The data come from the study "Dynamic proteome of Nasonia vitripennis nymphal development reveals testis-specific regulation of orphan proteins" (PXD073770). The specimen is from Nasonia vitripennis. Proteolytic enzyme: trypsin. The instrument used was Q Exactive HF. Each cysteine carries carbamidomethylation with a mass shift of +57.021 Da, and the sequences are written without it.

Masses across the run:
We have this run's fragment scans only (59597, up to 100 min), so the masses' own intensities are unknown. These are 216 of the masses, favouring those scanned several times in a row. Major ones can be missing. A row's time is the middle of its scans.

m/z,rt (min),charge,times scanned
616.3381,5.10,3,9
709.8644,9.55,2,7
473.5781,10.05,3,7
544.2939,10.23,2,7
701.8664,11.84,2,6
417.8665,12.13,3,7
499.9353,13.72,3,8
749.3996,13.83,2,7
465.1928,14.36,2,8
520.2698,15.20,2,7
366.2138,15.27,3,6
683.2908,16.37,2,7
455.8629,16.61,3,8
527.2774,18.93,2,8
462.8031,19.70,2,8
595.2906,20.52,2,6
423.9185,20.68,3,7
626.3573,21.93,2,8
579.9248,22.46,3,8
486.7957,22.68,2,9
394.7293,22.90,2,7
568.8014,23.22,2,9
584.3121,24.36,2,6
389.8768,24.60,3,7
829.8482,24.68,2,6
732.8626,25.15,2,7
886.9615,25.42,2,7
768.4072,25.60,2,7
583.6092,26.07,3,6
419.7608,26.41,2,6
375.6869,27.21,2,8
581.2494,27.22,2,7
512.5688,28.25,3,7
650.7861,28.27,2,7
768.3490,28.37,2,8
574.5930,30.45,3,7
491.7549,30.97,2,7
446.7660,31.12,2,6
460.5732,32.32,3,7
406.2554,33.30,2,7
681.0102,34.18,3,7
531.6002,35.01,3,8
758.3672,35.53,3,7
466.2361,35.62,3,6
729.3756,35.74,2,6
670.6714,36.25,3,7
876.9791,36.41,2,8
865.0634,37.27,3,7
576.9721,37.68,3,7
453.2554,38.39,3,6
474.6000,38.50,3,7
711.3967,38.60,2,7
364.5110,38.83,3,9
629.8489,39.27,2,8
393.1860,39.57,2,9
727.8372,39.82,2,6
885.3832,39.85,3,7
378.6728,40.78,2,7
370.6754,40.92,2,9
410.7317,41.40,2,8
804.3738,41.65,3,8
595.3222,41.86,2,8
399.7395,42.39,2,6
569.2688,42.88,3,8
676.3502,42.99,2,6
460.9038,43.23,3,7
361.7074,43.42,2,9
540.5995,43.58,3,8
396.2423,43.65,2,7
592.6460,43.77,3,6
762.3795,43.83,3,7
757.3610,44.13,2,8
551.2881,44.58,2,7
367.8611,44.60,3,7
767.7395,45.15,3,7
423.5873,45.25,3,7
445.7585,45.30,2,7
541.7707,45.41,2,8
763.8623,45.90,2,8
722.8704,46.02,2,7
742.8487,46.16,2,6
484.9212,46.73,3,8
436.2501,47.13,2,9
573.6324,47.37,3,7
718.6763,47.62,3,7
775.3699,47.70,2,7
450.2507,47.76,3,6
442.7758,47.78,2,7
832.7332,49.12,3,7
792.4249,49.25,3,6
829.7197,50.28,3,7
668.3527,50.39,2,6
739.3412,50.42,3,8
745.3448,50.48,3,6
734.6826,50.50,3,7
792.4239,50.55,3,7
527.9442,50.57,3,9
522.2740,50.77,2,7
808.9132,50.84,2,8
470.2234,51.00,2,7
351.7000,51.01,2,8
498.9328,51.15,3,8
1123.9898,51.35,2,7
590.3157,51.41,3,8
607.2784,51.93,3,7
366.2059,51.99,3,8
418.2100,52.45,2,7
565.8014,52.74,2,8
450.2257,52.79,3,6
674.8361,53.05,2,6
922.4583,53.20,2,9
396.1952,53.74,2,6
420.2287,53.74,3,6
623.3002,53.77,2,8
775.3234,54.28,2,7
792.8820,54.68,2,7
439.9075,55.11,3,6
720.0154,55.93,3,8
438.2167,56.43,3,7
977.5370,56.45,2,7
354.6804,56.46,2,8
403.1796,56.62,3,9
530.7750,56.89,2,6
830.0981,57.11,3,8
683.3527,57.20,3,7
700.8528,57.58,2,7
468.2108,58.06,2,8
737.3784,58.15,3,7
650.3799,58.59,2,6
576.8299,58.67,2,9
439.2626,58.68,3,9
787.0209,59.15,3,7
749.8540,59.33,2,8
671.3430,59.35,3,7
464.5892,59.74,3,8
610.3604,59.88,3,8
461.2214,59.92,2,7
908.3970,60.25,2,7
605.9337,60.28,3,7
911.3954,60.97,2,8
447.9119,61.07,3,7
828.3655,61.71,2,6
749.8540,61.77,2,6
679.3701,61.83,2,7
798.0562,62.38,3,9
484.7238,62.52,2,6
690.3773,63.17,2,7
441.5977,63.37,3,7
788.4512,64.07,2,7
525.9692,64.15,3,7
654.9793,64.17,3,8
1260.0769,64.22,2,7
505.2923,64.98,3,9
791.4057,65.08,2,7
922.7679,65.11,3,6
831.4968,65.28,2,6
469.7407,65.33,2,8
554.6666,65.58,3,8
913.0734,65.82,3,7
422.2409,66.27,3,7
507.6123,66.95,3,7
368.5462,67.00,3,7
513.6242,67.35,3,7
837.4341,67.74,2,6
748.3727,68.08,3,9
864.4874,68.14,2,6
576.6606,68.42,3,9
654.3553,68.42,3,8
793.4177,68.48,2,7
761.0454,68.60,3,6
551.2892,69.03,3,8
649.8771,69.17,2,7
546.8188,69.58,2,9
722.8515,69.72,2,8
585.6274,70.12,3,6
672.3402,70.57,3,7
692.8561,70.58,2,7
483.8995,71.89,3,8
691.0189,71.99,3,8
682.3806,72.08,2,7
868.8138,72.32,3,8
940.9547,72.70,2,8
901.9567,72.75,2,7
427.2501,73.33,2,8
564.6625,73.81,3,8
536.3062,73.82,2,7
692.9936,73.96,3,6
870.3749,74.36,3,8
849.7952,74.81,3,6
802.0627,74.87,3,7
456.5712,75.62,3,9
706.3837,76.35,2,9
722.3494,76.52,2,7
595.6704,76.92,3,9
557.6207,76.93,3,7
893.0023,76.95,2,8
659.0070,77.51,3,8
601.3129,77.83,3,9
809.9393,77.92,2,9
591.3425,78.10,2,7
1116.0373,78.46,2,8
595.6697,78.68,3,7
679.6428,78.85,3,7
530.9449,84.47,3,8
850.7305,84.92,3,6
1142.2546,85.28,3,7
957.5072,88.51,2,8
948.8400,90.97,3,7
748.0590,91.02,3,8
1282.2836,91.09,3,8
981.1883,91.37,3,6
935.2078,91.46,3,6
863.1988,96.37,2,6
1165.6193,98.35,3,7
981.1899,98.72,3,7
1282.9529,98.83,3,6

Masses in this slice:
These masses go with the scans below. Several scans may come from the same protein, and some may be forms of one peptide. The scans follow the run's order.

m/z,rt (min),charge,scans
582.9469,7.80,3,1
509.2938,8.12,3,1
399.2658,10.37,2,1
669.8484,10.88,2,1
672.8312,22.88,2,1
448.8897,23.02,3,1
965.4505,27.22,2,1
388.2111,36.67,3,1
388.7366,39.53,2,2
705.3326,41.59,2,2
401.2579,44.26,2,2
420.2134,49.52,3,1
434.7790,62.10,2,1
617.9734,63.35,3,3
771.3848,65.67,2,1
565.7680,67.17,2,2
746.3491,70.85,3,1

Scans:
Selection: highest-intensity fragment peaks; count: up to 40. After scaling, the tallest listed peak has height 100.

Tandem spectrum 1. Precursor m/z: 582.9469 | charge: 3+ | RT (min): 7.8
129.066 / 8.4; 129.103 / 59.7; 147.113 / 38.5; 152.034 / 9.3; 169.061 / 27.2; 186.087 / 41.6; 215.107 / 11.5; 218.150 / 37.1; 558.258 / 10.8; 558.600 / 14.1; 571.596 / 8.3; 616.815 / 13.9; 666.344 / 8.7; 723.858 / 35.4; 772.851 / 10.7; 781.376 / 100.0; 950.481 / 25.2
ID: GQDDVQRQEESKEAK, 0.90
Source protein: Prefoldin subunit 2 (100113907, A0A7M7GB15)
Fragment assignments:
781.376: y13^2+
129.103: y1-H2O
186.087: b2
147.113: y1
218.150: y2
723.858: y12^2+
169.061: b2-NH3
616.815: y10^2+
666.344: y11^2+

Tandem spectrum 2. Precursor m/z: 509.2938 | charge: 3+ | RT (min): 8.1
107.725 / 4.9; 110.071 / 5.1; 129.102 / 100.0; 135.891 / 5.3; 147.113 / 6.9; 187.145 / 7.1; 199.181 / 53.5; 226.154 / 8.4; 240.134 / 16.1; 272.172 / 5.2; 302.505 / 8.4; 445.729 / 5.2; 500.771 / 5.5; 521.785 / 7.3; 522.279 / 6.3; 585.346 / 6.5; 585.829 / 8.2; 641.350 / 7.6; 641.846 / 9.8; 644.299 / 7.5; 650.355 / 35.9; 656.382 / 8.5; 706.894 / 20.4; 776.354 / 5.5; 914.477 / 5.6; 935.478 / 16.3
ID: LIEKKEEAANRPK, 0.99
Source protein: Endophilin-A (A0A7M7Q316)
Fragment assignments:
129.102: y1-H2O
199.181: a2
650.355: y11^2+
706.894: y12^2+
641.846: y11-NH3^2+
656.382: y6
226.154: y2-H2O
585.829: y10^2+
641.350: y11-H2O^2+
521.785: y9^2+
147.113: y1
585.346: y5

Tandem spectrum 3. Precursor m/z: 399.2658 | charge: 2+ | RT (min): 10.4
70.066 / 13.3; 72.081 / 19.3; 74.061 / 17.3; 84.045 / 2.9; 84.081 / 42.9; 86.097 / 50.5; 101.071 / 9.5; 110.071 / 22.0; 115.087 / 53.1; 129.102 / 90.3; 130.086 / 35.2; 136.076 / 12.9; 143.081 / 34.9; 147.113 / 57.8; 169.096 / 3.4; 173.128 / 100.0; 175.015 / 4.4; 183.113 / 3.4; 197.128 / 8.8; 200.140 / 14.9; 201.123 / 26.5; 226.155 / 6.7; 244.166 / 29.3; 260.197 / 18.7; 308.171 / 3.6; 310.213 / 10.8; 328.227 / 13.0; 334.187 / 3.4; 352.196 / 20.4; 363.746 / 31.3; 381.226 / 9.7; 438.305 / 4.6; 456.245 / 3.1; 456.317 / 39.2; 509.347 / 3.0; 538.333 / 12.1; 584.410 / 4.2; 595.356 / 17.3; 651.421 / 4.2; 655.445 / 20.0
ID: AAAKPVLK, 0.99
Source protein: Prefoldin subunit 2 (100113907, A0A7M7GB15)
Fragment assignments:
129.102: y1-H2O
147.113: y1
115.087: a2
86.097: immonium L/I
84.081: immonium K-NH3
456.317: y4
130.086: y1-NH3
143.081: b2
363.746: y7^2+
655.445: y6
72.081: immonium V
260.197: y2
200.140: AK internal
70.066: immonium P
328.227: y6^2+
538.333: b6
310.213: PVL internal
197.128: PV internal
226.155: KP internal
438.305: y4-H2O
651.421: b7
584.410: y5

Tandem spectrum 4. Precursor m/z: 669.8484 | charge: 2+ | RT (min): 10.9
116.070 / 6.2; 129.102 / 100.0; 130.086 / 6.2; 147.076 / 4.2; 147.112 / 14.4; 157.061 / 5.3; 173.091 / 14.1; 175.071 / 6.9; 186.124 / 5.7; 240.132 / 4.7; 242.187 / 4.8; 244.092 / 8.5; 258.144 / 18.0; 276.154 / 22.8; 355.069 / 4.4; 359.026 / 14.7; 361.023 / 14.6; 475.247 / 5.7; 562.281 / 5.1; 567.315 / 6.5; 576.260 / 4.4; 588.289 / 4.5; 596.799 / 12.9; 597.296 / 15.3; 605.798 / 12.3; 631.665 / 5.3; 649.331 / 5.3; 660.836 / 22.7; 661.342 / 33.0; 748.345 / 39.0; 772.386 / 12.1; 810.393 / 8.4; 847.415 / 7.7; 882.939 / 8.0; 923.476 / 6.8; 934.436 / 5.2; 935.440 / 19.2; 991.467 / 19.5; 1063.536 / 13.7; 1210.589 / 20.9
ID: KGTEINEYKEK, 0.99
Source protein: Prefoldin subunit 2 (100113907, A0A7M7GB15)
Fragment assignments:
129.102: y1-H2O
661.342: prec-NH3^2+
276.154: y2
660.836: prec-H2O^2+
1210.589: y10
935.440: b8
258.144: y2-H2O
597.296: b10^2+ M+1
147.112: y1
1063.536: b9
596.799: b10^2+
605.798: y10^2+
772.386: b7
244.092: NE internal
810.393: y6
923.476: y7
567.315: y4
130.086: y1-NH3
186.124: b2
588.289: b10-NH3^2+

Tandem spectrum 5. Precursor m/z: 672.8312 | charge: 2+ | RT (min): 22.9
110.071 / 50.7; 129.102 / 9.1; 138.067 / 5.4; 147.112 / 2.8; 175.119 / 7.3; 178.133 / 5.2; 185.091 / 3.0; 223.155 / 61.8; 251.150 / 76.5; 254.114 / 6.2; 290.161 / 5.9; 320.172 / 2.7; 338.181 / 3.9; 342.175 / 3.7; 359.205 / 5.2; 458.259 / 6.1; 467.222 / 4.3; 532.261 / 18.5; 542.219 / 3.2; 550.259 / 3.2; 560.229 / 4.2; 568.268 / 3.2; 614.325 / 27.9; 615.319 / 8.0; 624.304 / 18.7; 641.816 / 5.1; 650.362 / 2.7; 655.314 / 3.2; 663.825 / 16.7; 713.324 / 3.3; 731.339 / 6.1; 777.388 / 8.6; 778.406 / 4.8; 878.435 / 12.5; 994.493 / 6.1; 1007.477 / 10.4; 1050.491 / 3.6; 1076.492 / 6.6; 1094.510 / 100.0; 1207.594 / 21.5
ID: HLSETYPGTPSR, 0.99
Source protein: Serpin domain-containing protein (A0A7M7QHV4)
Fragment assignments:
1094.510: y10
251.150: b2
223.155: a2
110.071: immonium H
614.325: y6
1207.594: y11
663.825: prec-H2O^2+
878.435: y8
1007.477: y9
777.388: y7
175.119: y1
1076.492: y10-H2O
731.339: b6
359.205: y3
467.222: b4
338.181: b3
342.175: y3-NH3
713.324: b6-H2O
568.268: b5
550.259: b5-H2O
185.091: PS internal
320.172: b3-H2O

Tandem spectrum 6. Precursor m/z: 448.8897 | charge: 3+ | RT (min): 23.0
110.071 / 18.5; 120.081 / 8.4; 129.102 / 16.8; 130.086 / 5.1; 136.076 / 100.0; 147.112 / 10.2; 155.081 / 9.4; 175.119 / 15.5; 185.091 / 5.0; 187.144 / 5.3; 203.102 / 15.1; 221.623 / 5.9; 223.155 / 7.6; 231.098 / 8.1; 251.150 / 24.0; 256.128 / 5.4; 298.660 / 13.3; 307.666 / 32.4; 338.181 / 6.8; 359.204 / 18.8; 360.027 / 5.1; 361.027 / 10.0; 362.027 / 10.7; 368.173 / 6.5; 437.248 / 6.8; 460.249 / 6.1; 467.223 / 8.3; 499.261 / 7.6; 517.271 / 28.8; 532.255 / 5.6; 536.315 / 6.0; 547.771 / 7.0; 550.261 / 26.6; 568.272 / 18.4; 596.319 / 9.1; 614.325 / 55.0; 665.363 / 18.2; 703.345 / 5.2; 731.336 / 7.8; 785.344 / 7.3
Same neutral mass as scan 5, at another charge and at about the same time. Shared peaks include that scan's b2, b3, b4, b5, b6, y1, y3 and y6.
ID: HLSETYPGTPSR, 0.99
Source protein: Serpin domain-containing protein (A0A7M7QHV4)
Fragment assignments:
136.076: immonium Y
614.325: y6
307.666: y6^2+
517.271: y5
550.261: b5-H2O
251.150: b2
359.204: y3
110.071: immonium H
568.272: b5
175.119: y1
203.102: ET-CO internal
298.660: y6-H2O^2+
155.081: PG internal
596.319: y6-H2O
467.223: b4
231.098: ET internal
731.336: b6
223.155: a2
499.261: y5-H2O
338.181: b3
460.249: y4
221.623: y4-H2O^2+
256.128: PGT internal
703.345: a6
185.091: PS internal

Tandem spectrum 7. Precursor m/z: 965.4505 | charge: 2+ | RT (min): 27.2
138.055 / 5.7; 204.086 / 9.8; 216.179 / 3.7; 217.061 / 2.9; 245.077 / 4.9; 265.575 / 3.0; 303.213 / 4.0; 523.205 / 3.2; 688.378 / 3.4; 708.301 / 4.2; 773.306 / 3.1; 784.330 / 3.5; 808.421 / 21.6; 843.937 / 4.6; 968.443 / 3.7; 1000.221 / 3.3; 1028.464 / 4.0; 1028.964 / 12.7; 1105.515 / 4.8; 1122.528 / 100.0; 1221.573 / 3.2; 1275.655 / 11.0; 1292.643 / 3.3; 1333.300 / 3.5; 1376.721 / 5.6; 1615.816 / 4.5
ID: no reliable match

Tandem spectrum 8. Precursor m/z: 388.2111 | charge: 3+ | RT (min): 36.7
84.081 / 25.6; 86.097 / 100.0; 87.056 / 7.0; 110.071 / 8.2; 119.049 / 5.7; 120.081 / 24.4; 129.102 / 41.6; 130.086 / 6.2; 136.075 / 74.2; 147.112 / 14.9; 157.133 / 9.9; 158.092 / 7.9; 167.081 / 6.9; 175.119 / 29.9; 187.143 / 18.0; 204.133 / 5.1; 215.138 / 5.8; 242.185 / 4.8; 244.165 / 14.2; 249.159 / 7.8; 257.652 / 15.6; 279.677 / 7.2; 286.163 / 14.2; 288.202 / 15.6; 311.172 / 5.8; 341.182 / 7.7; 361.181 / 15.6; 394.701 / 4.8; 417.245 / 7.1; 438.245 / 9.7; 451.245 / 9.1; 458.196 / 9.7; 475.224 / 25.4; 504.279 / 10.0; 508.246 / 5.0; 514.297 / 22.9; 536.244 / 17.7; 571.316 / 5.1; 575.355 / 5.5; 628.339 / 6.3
ID: YRDTLPEIR, 0.99
Source protein: SCD domain-containing protein (107980649, A0A7M7IU19)
Fragment assignments:
86.097: immonium L/I
136.075: immonium Y
175.119: y1
514.297: y4
187.143: TL-CO internal
536.244: b4
288.202: y2
257.652: y4^2+
158.092: y1-NH3
417.245: y3
215.138: TL internal
508.246: a4

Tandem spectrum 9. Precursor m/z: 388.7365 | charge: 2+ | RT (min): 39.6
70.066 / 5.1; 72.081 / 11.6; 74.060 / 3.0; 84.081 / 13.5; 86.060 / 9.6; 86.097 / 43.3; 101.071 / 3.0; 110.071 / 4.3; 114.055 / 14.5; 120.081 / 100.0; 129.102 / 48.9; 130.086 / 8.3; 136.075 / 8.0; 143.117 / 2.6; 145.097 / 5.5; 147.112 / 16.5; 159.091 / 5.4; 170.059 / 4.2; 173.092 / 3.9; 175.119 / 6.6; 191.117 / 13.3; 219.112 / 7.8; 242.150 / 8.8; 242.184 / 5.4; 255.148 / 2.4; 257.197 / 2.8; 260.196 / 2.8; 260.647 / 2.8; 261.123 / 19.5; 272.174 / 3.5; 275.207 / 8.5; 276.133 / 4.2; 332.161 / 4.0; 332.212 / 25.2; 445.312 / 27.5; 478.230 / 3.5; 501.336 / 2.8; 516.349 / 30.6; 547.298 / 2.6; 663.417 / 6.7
ID: [+42.0106]-AFAGLKK, 0.99
Source protein: Endophilin-A (A0A7M7Q316)
Fragment assignments:
120.081: immonium F
129.102: y1-H2O
86.097: immonium L/I
516.349: y5
445.312: y4
332.212: y6^2+
261.123: b2
147.112: y1
114.055: b1
84.081: immonium K-NH3
191.117: FA-CO internal
86.060: a1
242.150: AGL internal
275.207: y2
130.086: y1-NH3
219.112: FA internal
663.417: y6
242.184: LK internal
276.133: FAG internal
332.161: b3
257.197: y2-H2O

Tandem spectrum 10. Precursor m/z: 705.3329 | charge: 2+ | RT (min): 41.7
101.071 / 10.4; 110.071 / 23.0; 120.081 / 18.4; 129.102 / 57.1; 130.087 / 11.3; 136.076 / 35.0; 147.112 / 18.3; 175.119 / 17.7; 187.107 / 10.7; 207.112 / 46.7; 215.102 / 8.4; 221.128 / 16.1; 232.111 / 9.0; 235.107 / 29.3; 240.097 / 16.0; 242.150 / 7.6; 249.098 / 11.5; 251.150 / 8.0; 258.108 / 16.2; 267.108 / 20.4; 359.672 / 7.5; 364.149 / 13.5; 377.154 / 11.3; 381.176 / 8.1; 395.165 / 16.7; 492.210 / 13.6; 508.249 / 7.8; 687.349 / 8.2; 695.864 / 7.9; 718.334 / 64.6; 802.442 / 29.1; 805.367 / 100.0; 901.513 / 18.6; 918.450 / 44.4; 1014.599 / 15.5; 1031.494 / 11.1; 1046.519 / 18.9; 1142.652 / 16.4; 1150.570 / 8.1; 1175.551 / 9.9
ID: SFEQLSPEESTR, 0.99
Source protein: Reticulocalbin-3 (A0A7M7LMU0)
Fragment assignments:
805.367: y7
718.334: y6
207.112: a2
918.450: y8
235.107: b2
120.081: immonium F
175.119: y1
258.108: EQ internal
240.097: EQ-H2O internal
492.210: b4
364.149: b3
101.071: immonium Q
1175.551: y10
242.150: QL internal
359.672: y6^2+

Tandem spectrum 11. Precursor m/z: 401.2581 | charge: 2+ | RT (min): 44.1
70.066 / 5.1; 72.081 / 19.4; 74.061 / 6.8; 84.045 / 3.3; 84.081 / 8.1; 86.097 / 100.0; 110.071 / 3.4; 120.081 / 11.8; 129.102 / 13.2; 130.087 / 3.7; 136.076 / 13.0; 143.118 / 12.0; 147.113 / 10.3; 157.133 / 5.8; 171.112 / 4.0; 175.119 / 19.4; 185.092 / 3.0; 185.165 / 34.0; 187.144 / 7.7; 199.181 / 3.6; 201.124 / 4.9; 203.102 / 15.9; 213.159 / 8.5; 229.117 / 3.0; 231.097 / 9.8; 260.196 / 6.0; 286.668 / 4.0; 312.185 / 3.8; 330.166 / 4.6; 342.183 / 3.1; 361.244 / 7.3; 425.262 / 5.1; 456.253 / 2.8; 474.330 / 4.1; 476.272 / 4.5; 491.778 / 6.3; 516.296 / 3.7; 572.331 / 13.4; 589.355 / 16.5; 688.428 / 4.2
ID: IVIDTLK, 0.95
Source protein: Prefoldin subunit 2 (100113907, A0A7M7GB15)
Fragment assignments:
86.097: immonium L/I
185.165: a2
72.081: immonium V
589.355: y5
572.331: y5-NH3
129.102: y1-H2O
147.113: y1
213.159: b2
84.081: immonium K-NH3
361.244: y3
74.061: immonium T
260.196: y2
201.124: ID-CO internal
330.166: IDT internal
476.272: y4
688.428: y6
286.668: y5-NH3^2+
130.087: y1-NH3
229.117: ID internal

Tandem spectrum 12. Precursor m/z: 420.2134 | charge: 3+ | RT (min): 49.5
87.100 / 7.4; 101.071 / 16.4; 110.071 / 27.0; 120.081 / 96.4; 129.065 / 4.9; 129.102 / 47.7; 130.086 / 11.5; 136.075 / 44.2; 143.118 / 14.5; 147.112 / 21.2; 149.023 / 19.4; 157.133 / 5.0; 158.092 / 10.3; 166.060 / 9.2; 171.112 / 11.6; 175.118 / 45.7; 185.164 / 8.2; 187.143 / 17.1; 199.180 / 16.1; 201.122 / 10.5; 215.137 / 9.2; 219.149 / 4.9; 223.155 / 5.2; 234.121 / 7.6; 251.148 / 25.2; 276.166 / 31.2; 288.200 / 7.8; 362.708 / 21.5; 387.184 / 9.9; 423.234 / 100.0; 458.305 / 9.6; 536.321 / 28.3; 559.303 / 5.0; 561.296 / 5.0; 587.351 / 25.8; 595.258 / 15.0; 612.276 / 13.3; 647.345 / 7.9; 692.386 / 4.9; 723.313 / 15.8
ID: KM[+15.9949]GFDQLFTR, 0.99
Source protein: Serpin domain-containing protein (A0A7M7QHV4)
Fragment assignments:
423.234: y3
120.081: immonium F
175.118: y1
276.166: y2
536.321: y4
101.071: immonium Q
723.313: b6
595.258: b5
158.092: y1-NH3
647.345: y5-NH3

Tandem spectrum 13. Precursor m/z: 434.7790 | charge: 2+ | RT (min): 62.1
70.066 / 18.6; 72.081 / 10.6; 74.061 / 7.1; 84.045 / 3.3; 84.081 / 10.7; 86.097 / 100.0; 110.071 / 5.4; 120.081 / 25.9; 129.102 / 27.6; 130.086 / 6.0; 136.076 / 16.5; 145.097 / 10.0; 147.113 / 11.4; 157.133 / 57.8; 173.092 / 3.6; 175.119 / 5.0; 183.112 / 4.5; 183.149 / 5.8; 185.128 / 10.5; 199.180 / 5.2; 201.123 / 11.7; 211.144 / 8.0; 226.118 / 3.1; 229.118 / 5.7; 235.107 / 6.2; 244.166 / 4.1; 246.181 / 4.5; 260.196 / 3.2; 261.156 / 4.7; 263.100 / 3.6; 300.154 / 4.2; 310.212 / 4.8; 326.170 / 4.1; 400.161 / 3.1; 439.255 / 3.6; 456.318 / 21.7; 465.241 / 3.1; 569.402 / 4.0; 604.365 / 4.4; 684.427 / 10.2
ID: AIDIPLVK, 0.99
Source protein: Pre-mRNA-processing-splicing factor 8 (A0A7M7PZM2)
Fragment assignments:
86.097: immonium L/I
157.133: a2
129.102: y1-H2O
456.318: y4
70.066: immonium P
201.123: ID-CO internal
147.113: y1
84.081: immonium K-NH3
72.081: immonium V
185.128: b2
684.427: y6
211.144: IP internal
130.086: y1-NH3
183.149: IP-CO internal
229.118: ID internal
310.212: PLV internal
246.181: y2
300.154: b3
326.170: DIP internal
569.402: y5
439.255: IDIP internal

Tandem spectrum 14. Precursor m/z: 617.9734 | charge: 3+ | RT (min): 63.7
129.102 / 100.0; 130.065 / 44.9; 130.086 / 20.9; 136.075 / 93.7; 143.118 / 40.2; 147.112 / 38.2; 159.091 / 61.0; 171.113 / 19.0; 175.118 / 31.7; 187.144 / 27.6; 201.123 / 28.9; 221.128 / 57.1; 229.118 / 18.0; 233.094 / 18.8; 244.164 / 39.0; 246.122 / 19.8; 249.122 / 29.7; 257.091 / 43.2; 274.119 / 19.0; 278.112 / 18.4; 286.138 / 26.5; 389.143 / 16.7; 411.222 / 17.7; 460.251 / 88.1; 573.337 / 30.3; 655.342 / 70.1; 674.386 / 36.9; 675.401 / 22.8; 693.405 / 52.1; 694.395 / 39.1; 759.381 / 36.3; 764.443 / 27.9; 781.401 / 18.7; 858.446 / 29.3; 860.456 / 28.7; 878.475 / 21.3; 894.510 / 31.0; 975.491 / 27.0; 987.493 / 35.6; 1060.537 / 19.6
ID: unassigned

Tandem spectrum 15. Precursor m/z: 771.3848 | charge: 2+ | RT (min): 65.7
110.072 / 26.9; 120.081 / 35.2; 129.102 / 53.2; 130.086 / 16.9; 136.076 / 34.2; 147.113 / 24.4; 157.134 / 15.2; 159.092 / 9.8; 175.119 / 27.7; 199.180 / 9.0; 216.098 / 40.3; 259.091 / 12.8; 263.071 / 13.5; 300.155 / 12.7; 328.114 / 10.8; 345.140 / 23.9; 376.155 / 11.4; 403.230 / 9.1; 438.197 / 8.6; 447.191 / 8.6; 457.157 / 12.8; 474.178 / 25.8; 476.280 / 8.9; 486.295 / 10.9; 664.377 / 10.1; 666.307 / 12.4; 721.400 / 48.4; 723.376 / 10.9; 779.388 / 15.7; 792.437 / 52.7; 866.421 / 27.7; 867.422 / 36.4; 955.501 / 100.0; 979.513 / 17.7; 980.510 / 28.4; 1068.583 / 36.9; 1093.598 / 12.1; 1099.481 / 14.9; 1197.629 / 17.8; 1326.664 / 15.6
ID: TNEEIYAGFQTLR, 0.99
Source protein: Prefoldin subunit 2 (100113907, A0A7M7GB15)
Fragment assignments:
955.501: y8
792.437: y7
721.400: y6
216.098: b2
1068.583: y9
120.081: immonium F
136.076: immonium Y
175.119: y1
474.178: b4
345.140: b3
1197.629: y10
1326.664: y11
259.091: EE internal
457.157: b4-NH3
328.114: b3-NH3
664.377: y5

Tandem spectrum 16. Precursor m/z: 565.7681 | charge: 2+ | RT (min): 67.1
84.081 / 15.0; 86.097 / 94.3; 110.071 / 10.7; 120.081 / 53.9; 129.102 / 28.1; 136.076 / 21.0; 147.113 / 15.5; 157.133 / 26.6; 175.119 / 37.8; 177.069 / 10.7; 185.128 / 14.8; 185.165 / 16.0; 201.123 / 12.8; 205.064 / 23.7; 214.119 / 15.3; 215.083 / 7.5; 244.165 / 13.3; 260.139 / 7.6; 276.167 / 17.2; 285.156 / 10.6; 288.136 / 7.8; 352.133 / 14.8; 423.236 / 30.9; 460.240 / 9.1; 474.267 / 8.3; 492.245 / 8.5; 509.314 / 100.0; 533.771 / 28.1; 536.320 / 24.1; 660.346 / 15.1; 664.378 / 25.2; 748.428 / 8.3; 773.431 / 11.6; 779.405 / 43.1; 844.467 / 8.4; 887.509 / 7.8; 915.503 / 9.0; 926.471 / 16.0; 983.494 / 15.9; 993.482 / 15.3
Relative to scan 12, the neutral mass is about 128.10 Da lighter. Recurring here: scan 12's y1, y2, y3 and y4.
ID: M[+15.9949]GFDQLFTR, 0.99
Source protein: Serpin domain-containing protein (A0A7M7QHV4)
Fragment assignments:
86.097: immonium L/I
120.081: immonium F
779.405: y6
175.119: y1
423.236: y3
533.771: prec-CH4SO^2+
664.378: y5
536.320: y4
205.064: b2
276.167: y2
926.471: y7
983.494: y8
352.133: b3
177.069: a2
288.136: b3-CH4SO

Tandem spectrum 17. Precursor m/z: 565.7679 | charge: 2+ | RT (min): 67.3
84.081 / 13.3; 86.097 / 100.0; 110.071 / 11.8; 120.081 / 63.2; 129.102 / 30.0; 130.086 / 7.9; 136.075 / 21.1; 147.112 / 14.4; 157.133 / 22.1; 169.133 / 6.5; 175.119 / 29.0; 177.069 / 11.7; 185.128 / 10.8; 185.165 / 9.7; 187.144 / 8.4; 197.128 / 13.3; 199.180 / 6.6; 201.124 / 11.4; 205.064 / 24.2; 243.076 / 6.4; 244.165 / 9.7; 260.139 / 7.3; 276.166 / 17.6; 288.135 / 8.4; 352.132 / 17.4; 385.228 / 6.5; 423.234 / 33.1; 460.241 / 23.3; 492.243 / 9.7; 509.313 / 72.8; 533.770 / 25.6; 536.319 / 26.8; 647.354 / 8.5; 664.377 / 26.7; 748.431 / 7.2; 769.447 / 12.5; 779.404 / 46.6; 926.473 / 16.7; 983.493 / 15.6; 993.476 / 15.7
Same precursor as scan 16 and at about the same time. The peaks in common include scan 16's y1, y2, y3, y4, y5, y6, y7 and y8.
ID: M[+15.9949]GFDQLFTR, 0.99
Source protein: Serpin domain-containing protein (A0A7M7QHV4)
Fragment assignments:
86.097: immonium L/I
120.081: immonium F
779.404: y6
423.234: y3
175.119: y1
536.319: y4
664.377: y5
533.770: prec-CH4SO^2+
205.064: b2
276.166: y2
352.132: b3
926.473: y7
983.493: y8
177.069: a2
647.354: y5-NH3
288.135: b3-CH4SO

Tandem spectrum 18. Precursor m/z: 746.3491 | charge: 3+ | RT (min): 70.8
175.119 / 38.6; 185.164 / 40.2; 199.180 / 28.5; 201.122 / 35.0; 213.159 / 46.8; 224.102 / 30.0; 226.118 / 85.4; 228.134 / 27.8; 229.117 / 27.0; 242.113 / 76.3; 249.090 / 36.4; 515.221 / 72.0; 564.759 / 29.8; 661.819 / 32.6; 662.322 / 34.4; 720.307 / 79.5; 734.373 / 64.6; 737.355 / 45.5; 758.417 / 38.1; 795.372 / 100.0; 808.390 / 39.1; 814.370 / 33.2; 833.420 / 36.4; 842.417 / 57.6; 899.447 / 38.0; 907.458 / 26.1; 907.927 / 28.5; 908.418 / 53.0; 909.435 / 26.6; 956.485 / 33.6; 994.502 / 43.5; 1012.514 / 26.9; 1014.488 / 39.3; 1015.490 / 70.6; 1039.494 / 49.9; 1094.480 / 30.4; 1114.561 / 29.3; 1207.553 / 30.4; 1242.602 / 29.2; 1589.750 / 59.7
ID: ASTYPQPEGVLADCMLHYGK, 0.90
Source protein: Endophilin-A (A0A7M7Q316)
Fragment assignments:
795.372: y14^2+
242.113: b3-H2O
1589.750: y14
908.418: y7
1207.553: y10
1094.480: y9
907.927: y16^2+

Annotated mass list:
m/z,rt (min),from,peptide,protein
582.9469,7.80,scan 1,GQDDVQRQEESKEAK,Prefoldin subunit 2 (A0A7M7GB15)
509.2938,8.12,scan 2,LIEKKEEAANRPK,Endophilin-A (A0A7M7Q316)
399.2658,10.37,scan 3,AAAKPVLK,Prefoldin subunit 2 (A0A7M7GB15)
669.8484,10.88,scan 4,KGTEINEYKEK,Prefoldin subunit 2 (A0A7M7GB15)
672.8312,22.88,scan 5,HLSETYPGTPSR,Serpin domain-containing protein (A0A7M7QHV4)
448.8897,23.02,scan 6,HLSETYPGTPSR,Serpin domain-containing protein (A0A7M7QHV4)
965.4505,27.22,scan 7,unlabelled,-
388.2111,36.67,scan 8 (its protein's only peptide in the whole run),YRDTLPEIR,SCD domain-containing protein (A0A7M7IU19) (rests on one peptide)
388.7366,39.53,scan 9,[+42.0106]-AFAGLKK,Endophilin-A (A0A7M7Q316)
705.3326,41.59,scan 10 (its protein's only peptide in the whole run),SFEQLSPEESTR,Reticulocalbin-3 (A0A7M7LMU0) (rests on one peptide)
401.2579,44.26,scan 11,IVIDTLK,Prefoldin subunit 2 (A0A7M7GB15)
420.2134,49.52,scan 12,KM[+15.9949]GFDQLFTR,Serpin domain-containing protein (A0A7M7QHV4)
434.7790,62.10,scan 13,AIDIPLVK,Pre-mRNA-processing-splicing factor 8 (A0A7M7PZM2)
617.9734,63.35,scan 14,unlabelled,-
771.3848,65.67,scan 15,TNEEIYAGFQTLR,Prefoldin subunit 2 (A0A7M7GB15)
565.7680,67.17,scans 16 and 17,M[+15.9949]GFDQLFTR,Serpin domain-containing protein (A0A7M7QHV4)
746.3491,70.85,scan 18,ASTYPQPEGVLADCMLHYGK,Endophilin-A (A0A7M7Q316)

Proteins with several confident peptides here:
- Scans 1, 3, 4, 11 and 15: 5 peptides of Prefoldin subunit 2 (100113907, A0A7M7GB15). These scans cover residues 7-14, 18-30, 52-58, 107-117 and 124-138 of its 149 residues.
- Scans 2, 9 and 18: 3 peptides of Endophilin-A (A0A7M7Q316). These scans cover residues 2-8, 83-102 and 243-255 of its 389 residues.
- Scans 5, 6, 12, 16 and 17: 3 peptides of Serpin domain-containing protein (A0A7M7QHV4). These scans cover residues 2157-2166 and 2204-2215 of its 2337 residues.